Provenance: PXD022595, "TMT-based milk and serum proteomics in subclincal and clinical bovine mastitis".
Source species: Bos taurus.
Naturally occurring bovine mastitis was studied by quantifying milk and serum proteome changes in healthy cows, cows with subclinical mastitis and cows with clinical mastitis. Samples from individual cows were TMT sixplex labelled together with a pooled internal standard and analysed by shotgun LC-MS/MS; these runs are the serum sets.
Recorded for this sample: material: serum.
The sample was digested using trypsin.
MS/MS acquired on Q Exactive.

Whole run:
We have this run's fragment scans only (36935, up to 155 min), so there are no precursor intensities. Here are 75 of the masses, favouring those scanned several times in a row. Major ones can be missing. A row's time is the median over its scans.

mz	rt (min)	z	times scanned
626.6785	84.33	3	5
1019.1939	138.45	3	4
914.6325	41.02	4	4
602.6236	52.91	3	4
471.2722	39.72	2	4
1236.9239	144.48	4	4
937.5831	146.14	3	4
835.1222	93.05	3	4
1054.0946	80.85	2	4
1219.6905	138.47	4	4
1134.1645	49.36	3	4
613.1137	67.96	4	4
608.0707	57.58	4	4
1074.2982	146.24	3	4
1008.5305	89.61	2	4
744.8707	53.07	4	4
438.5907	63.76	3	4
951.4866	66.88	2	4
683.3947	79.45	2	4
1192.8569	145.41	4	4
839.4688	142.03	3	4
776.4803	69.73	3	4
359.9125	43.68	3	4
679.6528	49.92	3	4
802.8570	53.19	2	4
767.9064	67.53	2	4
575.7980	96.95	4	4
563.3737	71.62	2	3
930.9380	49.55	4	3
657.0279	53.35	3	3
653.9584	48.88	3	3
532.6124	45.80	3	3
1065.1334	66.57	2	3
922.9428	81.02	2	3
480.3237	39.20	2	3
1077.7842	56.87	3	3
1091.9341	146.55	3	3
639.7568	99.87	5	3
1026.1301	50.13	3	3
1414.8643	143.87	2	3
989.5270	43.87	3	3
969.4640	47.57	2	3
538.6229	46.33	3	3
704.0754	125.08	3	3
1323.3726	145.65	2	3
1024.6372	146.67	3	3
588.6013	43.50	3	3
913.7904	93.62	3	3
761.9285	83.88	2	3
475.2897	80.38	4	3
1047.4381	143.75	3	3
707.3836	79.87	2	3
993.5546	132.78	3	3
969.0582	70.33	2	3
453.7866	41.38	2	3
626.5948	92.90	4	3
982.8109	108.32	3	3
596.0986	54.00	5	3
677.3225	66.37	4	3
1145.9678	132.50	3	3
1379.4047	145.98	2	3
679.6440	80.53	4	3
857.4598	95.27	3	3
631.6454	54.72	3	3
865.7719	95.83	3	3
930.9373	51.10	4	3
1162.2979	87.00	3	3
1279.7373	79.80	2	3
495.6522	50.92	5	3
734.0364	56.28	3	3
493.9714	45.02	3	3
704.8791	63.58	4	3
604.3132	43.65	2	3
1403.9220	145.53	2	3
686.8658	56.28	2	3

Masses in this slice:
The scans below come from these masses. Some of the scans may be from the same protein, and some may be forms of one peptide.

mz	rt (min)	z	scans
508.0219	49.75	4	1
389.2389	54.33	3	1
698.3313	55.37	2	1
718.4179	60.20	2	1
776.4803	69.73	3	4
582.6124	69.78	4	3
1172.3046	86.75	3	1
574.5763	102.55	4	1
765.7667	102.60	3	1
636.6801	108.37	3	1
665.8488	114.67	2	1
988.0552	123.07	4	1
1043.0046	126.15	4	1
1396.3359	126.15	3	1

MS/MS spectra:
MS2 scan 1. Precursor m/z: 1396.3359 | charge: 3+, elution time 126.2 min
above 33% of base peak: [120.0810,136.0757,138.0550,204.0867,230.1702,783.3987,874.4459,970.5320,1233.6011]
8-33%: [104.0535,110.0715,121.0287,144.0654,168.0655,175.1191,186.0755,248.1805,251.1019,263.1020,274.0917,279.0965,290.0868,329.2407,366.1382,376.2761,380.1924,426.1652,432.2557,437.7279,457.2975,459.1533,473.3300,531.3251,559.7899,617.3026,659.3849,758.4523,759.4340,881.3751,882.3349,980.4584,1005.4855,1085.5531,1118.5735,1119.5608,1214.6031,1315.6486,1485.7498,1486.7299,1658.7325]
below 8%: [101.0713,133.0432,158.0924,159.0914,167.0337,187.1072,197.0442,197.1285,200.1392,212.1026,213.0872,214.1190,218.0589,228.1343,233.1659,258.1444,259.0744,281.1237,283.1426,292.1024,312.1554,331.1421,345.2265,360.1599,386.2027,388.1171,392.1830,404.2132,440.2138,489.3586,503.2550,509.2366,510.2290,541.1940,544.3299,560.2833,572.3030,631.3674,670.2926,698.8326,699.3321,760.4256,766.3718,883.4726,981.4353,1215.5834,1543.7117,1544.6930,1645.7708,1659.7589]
Ion assignments: y1 +R 175.1191, y3 +GI 345.2265, y4 +S 432.2557, y5 +V 531.3251, y6 +Q 659.3849, y7 +V 758.4523, y9 +PD 970.5320, y10 +D 1085.5531, y11 +E 1214.6031, y12 +T 1315.6486, y14 +GL 1485.7498, y15 +C(cam) 1645.7708, b1 +(tmt)-V 329.2407, b2 +Q 457.2975, b3 +S 544.3299, b4 +S 631.3674, b6 +QD 874.4459, y1-17 158.0924, int(SGI) 258.1444, int(PDV) 312.1554, int(LC(cam)G) 331.1421, int(LDY) 392.1830, int(DYF) 426.1652, int(PDVQ) 440.2138, int(DYFD) 541.1940, Imm-Q 101.0713, Imm-M 104.0535, Imm-F 120.0810, Imm-C(cam) 133.0432, Imm-Y 136.0757, intact tag 230.1702
Matches:
1) (tmt)-VQSSQDM(ox)LDYFDFIYDVNLC(cam)GLTEDPDVQVSGIR picked at isotope +3, 0.90
2) (tmt)-VQSSQDMLDYFDFIYDVNLC(cam)GLTEDP(ox)DVQVSGIR picked at isotope +3, 0.05
Same sequence; the site is what is uncertain.
Source protein: Factor XIIa inhibitor (P50448)

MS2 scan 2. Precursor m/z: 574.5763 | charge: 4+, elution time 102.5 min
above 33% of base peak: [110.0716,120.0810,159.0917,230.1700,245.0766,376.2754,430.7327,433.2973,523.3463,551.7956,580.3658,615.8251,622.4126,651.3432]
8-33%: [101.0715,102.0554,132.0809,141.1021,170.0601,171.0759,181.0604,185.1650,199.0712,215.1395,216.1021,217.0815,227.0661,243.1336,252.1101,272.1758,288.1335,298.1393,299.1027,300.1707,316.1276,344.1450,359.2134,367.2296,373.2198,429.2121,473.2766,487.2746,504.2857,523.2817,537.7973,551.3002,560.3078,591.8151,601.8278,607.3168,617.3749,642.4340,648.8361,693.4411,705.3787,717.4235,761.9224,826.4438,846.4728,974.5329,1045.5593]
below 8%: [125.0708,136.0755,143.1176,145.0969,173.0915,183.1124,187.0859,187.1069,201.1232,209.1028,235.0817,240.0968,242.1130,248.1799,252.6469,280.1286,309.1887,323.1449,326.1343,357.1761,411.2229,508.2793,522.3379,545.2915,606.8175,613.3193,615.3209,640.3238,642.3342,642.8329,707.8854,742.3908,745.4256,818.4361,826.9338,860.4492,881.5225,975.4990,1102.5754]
Ion assignments: y1 +K(tmt) 376.2754, y2 +F 523.3463, y3 +V 622.4126, y4 +A 693.4411, y6 +ST 881.5225, b1 +(tmt)-H 367.2296, b2 +H 504.2857, b2^2 252.6469, b3 +L 617.3749, b3^2 309.1887, b4 +Q 745.4256, b4^2 373.2198, b5 +D 860.4492, b5^2 430.7327, b6^2 +L 487.2746, b7 +E 1102.5754, b7^2 551.7956, b8^2 +Q 615.8251, b9^2 +A 651.3432, b10^2 +L 707.8854, b8-18^2 606.8175, b8-17^2 607.3168, b9-18^2 642.3342, b9-17^2 642.8329, b11-18^2 742.3908, int(TA-28) 145.0969, int(TA) 173.0915, int(LS-18) 183.1124, int(LS) 201.1232, int(LE-28) 215.1395, int(LE) 243.1336, int(LQD) 357.1761, Imm-Q 101.0715, Imm-E 102.0554, Imm-H 110.0716, Imm-F 120.0810, intact tag 230.1700
Matches:
1) (tmt)-HHLQDLEQALSTAVFK(tmt), 0.99
Source protein: Factor XIIa inhibitor (P50448)

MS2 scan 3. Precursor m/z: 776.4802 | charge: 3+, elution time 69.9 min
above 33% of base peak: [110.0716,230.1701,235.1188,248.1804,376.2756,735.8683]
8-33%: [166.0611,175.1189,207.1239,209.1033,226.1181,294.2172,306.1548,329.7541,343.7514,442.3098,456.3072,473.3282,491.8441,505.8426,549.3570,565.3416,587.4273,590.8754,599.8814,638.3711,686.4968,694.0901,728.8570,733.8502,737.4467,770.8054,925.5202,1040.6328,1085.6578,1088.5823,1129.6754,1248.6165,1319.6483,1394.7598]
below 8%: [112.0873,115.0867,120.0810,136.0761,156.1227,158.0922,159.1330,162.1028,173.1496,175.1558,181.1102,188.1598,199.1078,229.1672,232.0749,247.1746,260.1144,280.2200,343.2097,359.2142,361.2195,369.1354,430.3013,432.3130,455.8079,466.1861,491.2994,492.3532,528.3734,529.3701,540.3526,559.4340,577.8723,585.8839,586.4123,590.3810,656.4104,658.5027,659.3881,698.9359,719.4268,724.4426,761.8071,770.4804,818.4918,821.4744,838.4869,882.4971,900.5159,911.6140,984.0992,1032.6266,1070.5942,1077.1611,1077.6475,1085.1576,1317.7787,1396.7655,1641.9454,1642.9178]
Ion assignments: -
Matches: not identified

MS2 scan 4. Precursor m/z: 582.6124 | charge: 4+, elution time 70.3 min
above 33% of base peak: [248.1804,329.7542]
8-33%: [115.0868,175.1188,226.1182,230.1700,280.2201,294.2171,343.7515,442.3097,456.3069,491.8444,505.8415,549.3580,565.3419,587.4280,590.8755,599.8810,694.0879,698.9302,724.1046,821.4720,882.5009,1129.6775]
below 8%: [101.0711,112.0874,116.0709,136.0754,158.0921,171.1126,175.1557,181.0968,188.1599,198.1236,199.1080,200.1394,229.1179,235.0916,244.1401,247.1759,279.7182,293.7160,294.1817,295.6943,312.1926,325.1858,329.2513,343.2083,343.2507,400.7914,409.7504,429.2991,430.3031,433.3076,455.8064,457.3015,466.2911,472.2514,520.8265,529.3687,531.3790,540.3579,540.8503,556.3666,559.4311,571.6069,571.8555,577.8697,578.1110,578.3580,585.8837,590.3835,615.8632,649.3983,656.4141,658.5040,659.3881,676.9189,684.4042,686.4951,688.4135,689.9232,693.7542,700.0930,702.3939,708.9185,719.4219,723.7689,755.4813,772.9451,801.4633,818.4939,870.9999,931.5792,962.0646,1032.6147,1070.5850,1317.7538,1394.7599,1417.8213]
Ion assignments: -
Matches: none found

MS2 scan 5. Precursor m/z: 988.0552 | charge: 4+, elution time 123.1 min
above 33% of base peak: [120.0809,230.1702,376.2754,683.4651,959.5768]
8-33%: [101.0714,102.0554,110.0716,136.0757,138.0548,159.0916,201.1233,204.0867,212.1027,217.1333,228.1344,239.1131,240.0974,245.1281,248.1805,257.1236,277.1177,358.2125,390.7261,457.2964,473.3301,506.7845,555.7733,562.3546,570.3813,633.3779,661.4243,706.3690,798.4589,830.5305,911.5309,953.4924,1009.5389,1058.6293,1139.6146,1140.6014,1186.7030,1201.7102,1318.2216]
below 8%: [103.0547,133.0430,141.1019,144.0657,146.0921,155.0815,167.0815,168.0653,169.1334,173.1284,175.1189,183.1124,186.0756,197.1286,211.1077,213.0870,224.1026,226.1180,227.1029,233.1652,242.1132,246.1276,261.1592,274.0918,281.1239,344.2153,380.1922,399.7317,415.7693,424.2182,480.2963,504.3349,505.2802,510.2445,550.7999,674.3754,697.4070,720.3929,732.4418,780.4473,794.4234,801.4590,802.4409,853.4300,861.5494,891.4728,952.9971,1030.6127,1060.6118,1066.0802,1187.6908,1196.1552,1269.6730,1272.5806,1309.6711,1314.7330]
Ion assignments: y1 +R 175.1189, y4 +FMG 510.2445, y6 +PV 706.3690, y7 +F 853.4300, y9^2 +HK(tmt) 674.3754, y11^2 +QQ 802.4409, y13^2 +WD 952.9971, y14^2 +L 1009.5389, y15^2 +L 1066.0802, y16^2 +F 1139.6146, y17^2 +L 1196.1552, y18^2 +F 1269.6730, y19^2 +P 1318.2216, b1 +(tmt)-N 344.2153, b2 +L 457.2964, b3 +L 570.3813, b4 +L 683.4651, b5 +F 830.5305, b6 +E 959.5768, b7 +V 1058.6293, b8 +Q 1186.7030, int(PFL) 358.2125, int(PFLF) 505.2802, Imm-Q 101.0714, Imm-E 102.0554, Imm-H 110.0716, Imm-F 120.0809, Imm-W 159.0916, intact tag 230.1702, y13^2+i 953.4924
Matches:
1) (tmt)-NLLLFEVQQPFLFLLWDQQHK(tmt)FPVFMGR, 0.90
Source protein: Factor XIIa inhibitor (P50448)

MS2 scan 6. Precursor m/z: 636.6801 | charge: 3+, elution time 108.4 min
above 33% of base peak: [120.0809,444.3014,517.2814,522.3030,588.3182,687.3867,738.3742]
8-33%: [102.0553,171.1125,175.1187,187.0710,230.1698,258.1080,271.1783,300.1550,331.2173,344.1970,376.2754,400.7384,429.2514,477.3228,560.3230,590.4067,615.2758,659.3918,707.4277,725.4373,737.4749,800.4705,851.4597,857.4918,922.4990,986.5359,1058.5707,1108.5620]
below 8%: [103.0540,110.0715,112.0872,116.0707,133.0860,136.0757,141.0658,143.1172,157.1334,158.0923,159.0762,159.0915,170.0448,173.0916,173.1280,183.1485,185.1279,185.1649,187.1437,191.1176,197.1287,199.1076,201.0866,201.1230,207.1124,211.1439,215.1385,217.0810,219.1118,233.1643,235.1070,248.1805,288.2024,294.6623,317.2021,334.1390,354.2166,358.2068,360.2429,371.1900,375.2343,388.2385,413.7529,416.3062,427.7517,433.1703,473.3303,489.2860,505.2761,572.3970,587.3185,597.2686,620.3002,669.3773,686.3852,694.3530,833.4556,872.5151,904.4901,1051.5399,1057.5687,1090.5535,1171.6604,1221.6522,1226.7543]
Ion assignments: y1 +R 175.1187, y2 +L 288.2024, y3 +S 375.2343, y4 +F 522.3030, y6 +TD 738.3742, y7 +L 851.4597, y8 +A 922.4990, y9 +E 1051.5399, y10 +G 1108.5620, y11 +L 1221.6522, b1 +(tmt)-S 317.2021, b2 +A 388.2385, b3 +E 517.2814, b4 +A 588.3182, b5 +V 687.3867, b6 +L 800.4705, b7 +G 857.4918, b8 +E 986.5359, b9 +A 1057.5687, y1-17 158.0923, y2-17 271.1783, y3-17 358.2068, y4-17 505.2761, y5-17 620.3002, y7-18 833.4556, y8-18 904.4901, y10-18 1090.5535, b5-18 669.3773, a2 360.2429, a3 489.2860, a4 560.3230, a5 659.3918, int(AV-28) 143.1172, int(AL-28) 157.1334, int(GE-28) 159.0762, int(AV) 171.1125, int(AE-28) 173.0916, int(SL-28) 173.1280, int(AL) 185.1279, int(GE) 187.0710, int(LT-28) 187.1437, int(LT-18) 197.1287, int(AE) 201.0866, int(SL) 201.1230, int(FS-28) 207.1124, int(LT) 215.1385, int(TD) 217.0810, int(FS) 235.1070, int(GEA) 258.1080, int(EAV) 300.1550, int(AEAV) 371.1900, Imm-E 102.0553, Imm-R-17 112.0872, Imm-F 120.0809, intact tag 230.1698
Matches:
1) (tmt)-SAEAVLGEALTDFSLR, 0.99
Source protein: Factor XIIa inhibitor (P50448)

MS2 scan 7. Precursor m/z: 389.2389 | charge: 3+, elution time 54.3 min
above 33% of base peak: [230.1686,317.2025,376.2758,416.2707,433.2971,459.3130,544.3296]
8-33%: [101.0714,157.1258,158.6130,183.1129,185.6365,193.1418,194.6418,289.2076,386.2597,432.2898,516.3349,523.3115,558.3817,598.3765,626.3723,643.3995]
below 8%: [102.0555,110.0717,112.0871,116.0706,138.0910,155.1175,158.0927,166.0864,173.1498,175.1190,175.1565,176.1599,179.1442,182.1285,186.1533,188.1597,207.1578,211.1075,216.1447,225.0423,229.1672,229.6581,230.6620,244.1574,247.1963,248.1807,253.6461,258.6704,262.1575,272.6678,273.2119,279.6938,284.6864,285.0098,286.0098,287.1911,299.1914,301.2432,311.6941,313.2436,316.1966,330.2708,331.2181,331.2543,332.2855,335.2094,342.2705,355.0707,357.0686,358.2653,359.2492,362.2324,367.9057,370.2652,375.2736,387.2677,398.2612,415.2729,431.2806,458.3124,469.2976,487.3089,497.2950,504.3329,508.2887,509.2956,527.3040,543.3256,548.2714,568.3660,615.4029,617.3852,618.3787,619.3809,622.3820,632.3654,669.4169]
Ion assignments: -
Matches: unassigned

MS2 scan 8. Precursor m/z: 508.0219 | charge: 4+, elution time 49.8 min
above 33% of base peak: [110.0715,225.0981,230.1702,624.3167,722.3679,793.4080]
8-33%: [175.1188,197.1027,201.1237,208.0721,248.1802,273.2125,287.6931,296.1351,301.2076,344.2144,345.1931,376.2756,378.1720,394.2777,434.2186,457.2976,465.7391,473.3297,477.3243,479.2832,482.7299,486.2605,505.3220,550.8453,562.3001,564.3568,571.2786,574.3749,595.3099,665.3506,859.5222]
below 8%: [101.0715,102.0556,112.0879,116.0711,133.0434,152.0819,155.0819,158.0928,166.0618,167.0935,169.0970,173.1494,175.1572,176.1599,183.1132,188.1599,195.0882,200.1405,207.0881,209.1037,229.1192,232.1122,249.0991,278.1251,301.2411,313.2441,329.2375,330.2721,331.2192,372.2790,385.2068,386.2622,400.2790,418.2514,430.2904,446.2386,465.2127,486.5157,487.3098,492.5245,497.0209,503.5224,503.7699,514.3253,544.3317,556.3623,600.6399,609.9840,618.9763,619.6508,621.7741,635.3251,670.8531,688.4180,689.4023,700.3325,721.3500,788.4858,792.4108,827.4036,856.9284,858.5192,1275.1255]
Ion assignments: -
Matches: none found

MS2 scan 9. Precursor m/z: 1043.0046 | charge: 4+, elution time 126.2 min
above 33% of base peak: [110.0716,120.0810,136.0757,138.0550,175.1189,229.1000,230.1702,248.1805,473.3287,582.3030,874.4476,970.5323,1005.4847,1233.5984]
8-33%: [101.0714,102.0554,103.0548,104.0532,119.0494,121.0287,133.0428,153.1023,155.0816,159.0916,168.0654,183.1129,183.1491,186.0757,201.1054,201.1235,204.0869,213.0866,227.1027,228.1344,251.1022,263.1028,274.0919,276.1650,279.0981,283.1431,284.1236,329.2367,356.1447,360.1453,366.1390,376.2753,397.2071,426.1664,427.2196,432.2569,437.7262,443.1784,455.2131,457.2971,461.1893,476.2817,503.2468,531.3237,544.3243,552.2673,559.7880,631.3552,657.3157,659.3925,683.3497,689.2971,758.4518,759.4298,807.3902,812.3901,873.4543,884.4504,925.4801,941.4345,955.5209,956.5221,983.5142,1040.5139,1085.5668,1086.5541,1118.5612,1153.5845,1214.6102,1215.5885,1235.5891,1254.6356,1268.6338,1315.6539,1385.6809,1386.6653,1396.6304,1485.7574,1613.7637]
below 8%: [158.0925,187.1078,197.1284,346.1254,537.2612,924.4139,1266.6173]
Ion assignments: y1 +R 175.1189, y4 +SGI 432.2569, y5 +V 531.3237, y6 +Q 659.3925, y7 +V 758.4518, y9 +PD 970.5323, y10 +D 1085.5668, y11 +E 1214.6102, y12 +T 1315.6539, y14 +GL 1485.7574, y24^2 1386.6653, b1 +(tmt)-V 329.2367, b2 +Q 457.2971, b3 +S 544.3243, b4 +S 631.3552, b5 +Q 759.4298, b6 +D 874.4476, b7 +M 1005.4847, b8 +L 1118.5612, b9 +D 1233.5984, y1-17 158.0925, b9-18 1215.5885, int(TED) 346.1254, int(DYF) 426.1664, int(TEDP) 443.1784, Imm-Q 101.0714, Imm-E 102.0554, Imm-M 104.0532, Imm-F 120.0810, Imm-C(cam) 133.0428, Imm-Y 136.0757, intact tag 230.1702
Matches:
1) (tmt)-VQSSQDMLDYFDFIYDVNLC(cam)GLTEDPDVQVSGIR picked at isotope +1, 0.95
Source protein: Factor XIIa inhibitor (P50448)

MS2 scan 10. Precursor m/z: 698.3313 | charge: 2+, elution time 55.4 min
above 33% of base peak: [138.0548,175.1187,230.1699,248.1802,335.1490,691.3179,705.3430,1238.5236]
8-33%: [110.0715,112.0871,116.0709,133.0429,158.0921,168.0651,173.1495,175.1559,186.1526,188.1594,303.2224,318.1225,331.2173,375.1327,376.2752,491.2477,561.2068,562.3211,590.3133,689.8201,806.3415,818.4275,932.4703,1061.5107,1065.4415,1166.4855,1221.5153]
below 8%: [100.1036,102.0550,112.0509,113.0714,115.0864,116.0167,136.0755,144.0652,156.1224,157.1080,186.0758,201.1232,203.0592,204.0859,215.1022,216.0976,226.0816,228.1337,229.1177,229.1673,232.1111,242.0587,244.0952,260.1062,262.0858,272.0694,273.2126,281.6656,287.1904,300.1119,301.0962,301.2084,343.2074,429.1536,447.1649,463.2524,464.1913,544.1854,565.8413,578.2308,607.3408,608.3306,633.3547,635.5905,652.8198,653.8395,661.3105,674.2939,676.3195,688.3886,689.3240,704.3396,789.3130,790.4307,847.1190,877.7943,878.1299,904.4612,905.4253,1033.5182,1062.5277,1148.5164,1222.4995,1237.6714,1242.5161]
Ion assignments: y1 +R 175.1187, y2 +C(cam) 335.1490, y3 +E 464.1913, y4 +N 578.2308, y5 +I 691.3179, y6 +D 806.3415, y8 +C(cam)V 1065.4415, b1 +(tmt)-T 331.2173, b2 +C(cam) 491.2477, b3 +V 590.3133, b4 +D 705.3430, b5 +I 818.4275, b6 +N 932.4703, b7 +E 1061.5107, y1-18 157.1080, y1-17 158.0921, y2-17 318.1225, y3-17 447.1649, y4-17 561.2068, y5-17 674.2939, y6-17 789.3130, a1 303.2224, a2 463.2524, a3 562.3211, a5 790.4307, a7 1033.5182, precursor-18^2 689.3240, precursor-17^2 689.8201, int(DI-28) 201.1232, int(VD) 215.1022, int(IN) 228.1337, int(DI) 229.1177, int(C(cam)V-28) 232.1111, int(C(cam)V) 260.1062, int(C(cam)VD) 375.1327, Imm-E 102.0550, Imm-R-17 112.0871, Imm-C(cam) 133.0429, intact tag 230.1699
Matches:
1) (tmt)-TC(cam)VDINEC(cam)R, 0.99
Source protein: Fibulin-1 (FBLN1, A0A3Q1MJB2)

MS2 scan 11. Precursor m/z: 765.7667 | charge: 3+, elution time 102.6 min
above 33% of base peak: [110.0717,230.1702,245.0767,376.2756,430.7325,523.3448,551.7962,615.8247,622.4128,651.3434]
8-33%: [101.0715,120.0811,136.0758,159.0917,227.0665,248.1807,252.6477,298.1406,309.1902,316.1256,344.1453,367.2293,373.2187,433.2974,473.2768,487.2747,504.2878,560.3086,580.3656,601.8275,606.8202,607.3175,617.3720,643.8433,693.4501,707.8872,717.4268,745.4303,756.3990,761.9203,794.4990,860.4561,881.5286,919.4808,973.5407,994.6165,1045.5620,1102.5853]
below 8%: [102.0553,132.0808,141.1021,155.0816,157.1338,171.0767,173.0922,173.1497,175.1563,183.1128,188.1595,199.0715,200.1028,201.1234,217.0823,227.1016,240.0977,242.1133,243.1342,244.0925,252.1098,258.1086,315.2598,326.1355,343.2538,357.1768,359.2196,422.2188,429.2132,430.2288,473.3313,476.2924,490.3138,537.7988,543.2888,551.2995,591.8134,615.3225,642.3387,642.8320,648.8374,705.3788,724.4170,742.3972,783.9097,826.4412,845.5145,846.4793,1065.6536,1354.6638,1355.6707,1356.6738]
The same neutral mass as scan 2, in a different charge state and at about the same time. Shared peaks include scan 2's b8^2, b9^2, b10^2, y1, y2, y3, y4 and y6.
Ion assignments: y1 +K(tmt) 376.2756, y2 +F 523.3448, y3 +V 622.4128, y4 +A 693.4501, y5 +T 794.4990, y6 +S 881.5286, y7 +L 994.6165, y8 +A 1065.6536, y13^3 560.3086, b1 +(tmt)-H 367.2293, b2 +H 504.2878, b2^2 252.6477, b3 +L 617.3720, b3^2 309.1902, b4 +Q 745.4303, b4^2 373.2187, b5 +D 860.4561, b5^2 430.7325, b6 +L 973.5407, b6^2 487.2747, b7 +E 1102.5853, b7^2 551.7962, b8^2 +Q 615.8247, b9^2 +A 651.3434, b10^2 +L 707.8872, b5-17^2 422.2188, b8-18^2 606.8202, b8-17^2 607.3175, b9-18^2 642.3387, b9-17^2 642.8320, b11-18^2 742.3972, a2 476.2924, int(TA-18) 155.0816, int(TA) 173.0922, int(LS-18) 183.1128, int(QA) 200.1028, int(LS) 201.1234, int(EQ-18) 240.0977, int(LE) 243.1342, int(QD) 244.0925, int(EQ) 258.1086, int(LQD) 357.1768, Imm-Q 101.0715, Imm-E 102.0553, Imm-H 110.0717, Imm-F 120.0811, intact tag 230.1702
Matches:
1) (tmt)-HHLQDLEQALSTAVFK(tmt), 0.99
Source protein: Factor XIIa inhibitor (P50448)

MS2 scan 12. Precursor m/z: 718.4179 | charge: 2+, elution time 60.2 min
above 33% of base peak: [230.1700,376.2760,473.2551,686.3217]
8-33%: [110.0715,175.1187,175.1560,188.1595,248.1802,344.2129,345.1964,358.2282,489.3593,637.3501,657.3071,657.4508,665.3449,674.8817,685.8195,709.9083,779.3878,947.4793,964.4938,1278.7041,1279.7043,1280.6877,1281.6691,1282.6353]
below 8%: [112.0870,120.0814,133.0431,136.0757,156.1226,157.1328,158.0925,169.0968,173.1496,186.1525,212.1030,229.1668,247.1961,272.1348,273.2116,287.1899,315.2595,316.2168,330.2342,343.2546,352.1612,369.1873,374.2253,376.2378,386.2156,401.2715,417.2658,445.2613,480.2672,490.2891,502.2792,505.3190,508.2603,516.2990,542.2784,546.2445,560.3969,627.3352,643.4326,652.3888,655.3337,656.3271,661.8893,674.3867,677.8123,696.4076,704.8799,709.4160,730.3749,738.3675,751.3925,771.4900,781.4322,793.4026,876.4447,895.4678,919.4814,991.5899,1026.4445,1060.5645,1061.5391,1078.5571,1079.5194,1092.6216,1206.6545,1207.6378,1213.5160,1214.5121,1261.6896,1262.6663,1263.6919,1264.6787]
Ion assignments: y1 +K(tmt) 376.2760, y2 +L 489.3593, y3 +A 560.3969, y4 +P 657.4508, y5 +N 771.4900, y8 +TGY 1092.6216, b1 +(tmt)-N 344.2129, b2 +T 445.2613, b3 +G 502.2792, b4 +Y 665.3449, b5 +N 779.3878, b6 +P 876.4447, b7 +A 947.4793, b8 +L 1060.5645, a1 316.2168, a2 417.2658, a4 637.3501, a5 751.3925, a7 919.4814, precursor-18^2 709.4160, precursor-17^2 709.9083, Imm-Y 136.0757, intact tag 230.1700
Matches:
1) (tmt)-NTGYNPALK(tmt), 0.99
Source protein: Ig heavy chain variable region (A0A6B9SDZ9)

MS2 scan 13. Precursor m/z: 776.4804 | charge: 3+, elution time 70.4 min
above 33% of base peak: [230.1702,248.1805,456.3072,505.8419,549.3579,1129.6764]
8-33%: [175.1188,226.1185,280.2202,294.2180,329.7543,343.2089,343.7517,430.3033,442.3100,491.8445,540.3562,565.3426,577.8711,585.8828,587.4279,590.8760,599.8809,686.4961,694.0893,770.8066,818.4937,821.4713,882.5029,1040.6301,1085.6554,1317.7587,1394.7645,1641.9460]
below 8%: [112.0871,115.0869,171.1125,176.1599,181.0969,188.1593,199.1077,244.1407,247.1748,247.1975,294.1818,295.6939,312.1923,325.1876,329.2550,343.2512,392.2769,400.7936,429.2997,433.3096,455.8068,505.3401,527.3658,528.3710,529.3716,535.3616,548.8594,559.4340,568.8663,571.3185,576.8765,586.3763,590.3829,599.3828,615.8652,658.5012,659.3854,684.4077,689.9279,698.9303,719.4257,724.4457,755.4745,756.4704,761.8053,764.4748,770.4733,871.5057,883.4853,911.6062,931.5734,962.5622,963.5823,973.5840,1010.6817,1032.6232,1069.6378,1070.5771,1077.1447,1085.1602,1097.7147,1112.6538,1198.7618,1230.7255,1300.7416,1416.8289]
Ion assignments: -
Matches: unassigned

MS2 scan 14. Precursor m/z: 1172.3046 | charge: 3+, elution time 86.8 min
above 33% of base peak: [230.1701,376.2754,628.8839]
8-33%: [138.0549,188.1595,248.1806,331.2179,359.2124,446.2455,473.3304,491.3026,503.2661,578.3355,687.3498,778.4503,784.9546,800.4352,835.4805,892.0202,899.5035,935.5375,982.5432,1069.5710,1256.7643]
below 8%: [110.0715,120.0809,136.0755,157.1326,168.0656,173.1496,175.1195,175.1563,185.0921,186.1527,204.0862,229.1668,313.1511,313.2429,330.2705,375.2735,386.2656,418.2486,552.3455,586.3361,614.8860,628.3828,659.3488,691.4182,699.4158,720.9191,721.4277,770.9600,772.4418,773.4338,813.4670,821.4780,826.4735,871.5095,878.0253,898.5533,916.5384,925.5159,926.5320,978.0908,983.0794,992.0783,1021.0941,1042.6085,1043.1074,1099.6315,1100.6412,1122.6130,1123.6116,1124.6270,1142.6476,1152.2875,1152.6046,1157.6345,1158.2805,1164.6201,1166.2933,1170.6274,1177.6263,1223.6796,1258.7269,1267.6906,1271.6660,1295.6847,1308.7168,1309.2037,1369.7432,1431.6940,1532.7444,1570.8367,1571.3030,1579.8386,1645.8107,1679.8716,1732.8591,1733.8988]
Ion assignments: y1 +K(tmt) 376.2754, y2 +D 491.3026, y3 +S 578.3355, y4 +L 691.4182, y5 +S 778.4503, y6 +F 925.5159, y7 +G 982.5432, y8 +S 1069.5710, y9 +T 1170.6274, y10 +T 1271.6660, y11 +C(cam) 1431.6940, y12 +T 1532.7444, y14 +SL 1732.8591, b1 +(tmt)-E 359.2124, b2 +S 446.2455, b3 +G 503.2661, b5 +PS 687.3498, b6 +L 800.4352, b7 +V 899.5035, b8 +K(tmt) 1256.7643, b8^2 628.8839, b10^2 +PS 720.9191, b11^2 +Q 784.9546, b12^2 +T 835.4805, b13^2 +L 892.0202, b14^2 +S 935.5375, b15^2 +L 992.0783, b16^2 +T 1042.6085, b17^2 +C(cam) 1122.6130, b21^2 1295.6847, y9-18 1152.6046, b12-18^2 826.4735, b14-18^2 926.5320, b15-18^2 983.0794, b18-17^2 1164.6201, a1 331.2179, a2 418.2486, a6 772.4418, a7 871.5095, precursor-18^3 1166.2933, int(PS) 185.0921, int(PSQ) 313.1511, Imm-F 120.0809, intact tag 230.1701, b16^2+i 1043.1074
Matches:
1) (tmt)-ESGPSLVK(tmt)PSQTLSLTC(cam)TTSGFSLSDK(tmt), 0.75

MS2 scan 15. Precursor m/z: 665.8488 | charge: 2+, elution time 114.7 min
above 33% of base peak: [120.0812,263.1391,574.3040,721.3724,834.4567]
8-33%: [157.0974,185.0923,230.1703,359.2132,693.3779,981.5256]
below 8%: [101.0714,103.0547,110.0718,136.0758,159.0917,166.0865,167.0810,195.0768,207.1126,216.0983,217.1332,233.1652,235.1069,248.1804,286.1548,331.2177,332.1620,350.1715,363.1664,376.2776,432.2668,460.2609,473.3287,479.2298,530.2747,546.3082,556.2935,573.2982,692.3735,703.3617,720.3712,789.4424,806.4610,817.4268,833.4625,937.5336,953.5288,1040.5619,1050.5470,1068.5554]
Ion assignments: y1 +F 166.0865, y2 +P 263.1391, y3 +S 350.1715, b1 +(tmt)-E 359.2132, b2 +T 460.2609, b3 +N 574.3040, b4 +F 721.3724, b5 +I 834.4567, b6 +F 981.5256, b7 +S 1068.5554, y3-18 332.1620, y4-18 479.2298, b3-18 556.2935, b4-18 703.3617, b5-17 817.4268, b7-18 1050.5470, a1 331.2177, a2 432.2668, a3 546.3082, a4 693.3779, a5 806.4610, a6 953.5288, a7 1040.5619, int(SP-28) 157.0974, int(SP-18) 167.0810, int(SP) 185.0923, int(FS-28) 207.1126, int(TN) 216.0983, int(FS) 235.1069, int(TNF) 363.1664, Imm-F 120.0812, intact tag 230.1703
Matches:
1) (tmt)-ETNFIFSPF, 0.99
Source protein: Factor XIIa inhibitor (P50448)

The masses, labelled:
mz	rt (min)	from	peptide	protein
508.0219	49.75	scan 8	no label	-
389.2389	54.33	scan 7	no label	-
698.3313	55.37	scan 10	(tmt)-TC(cam)VDINEC(cam)R	FBLN1
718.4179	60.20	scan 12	(tmt)-NTGYNPALK(tmt)	Ig heavy chain variable region (A0A6B9SDZ9)
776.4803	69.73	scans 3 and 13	no label	-
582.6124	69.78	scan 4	no label	-
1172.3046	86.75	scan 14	(tmt)-ESGPSLVK(tmt)PSQTLSLTC(cam)TTSGFSLSDK(tmt) (uncertain)	-
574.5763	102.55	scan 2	(tmt)-HHLQDLEQALSTAVFK(tmt)	Factor XIIa inhibitor (P50448)
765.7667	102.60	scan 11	(tmt)-HHLQDLEQALSTAVFK(tmt)	Factor XIIa inhibitor (P50448)
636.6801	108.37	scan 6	(tmt)-SAEAVLGEALTDFSLR	Factor XIIa inhibitor (P50448)
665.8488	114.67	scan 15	(tmt)-ETNFIFSPF	Factor XIIa inhibitor (P50448)
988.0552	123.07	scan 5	(tmt)-NLLLFEVQQPFLFLLWDQQHK(tmt)FPVFMGR	Factor XIIa inhibitor (P50448)
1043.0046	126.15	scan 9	(tmt)-VQSSQDMLDYFDFIYDVNLC(cam)GLTEDPDVQVSGIR picked at isotope +1	Factor XIIa inhibitor (P50448)
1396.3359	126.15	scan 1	(tmt)-VQSSQDM(ox)LDYFDFIYDVNLC(cam)GLTEDPDVQVSGIR picked at isotope +3 (site uncertain)	Factor XIIa inhibitor (P50448)

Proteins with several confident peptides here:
- Scans 1, 2, 5, 6, 9, 11 and 15: 5 peptides of Factor XIIa inhibitor (P50448). These scans cover residues 111-126, 138-146, 339-354, 377-410 and 435-462 of its 468 residues.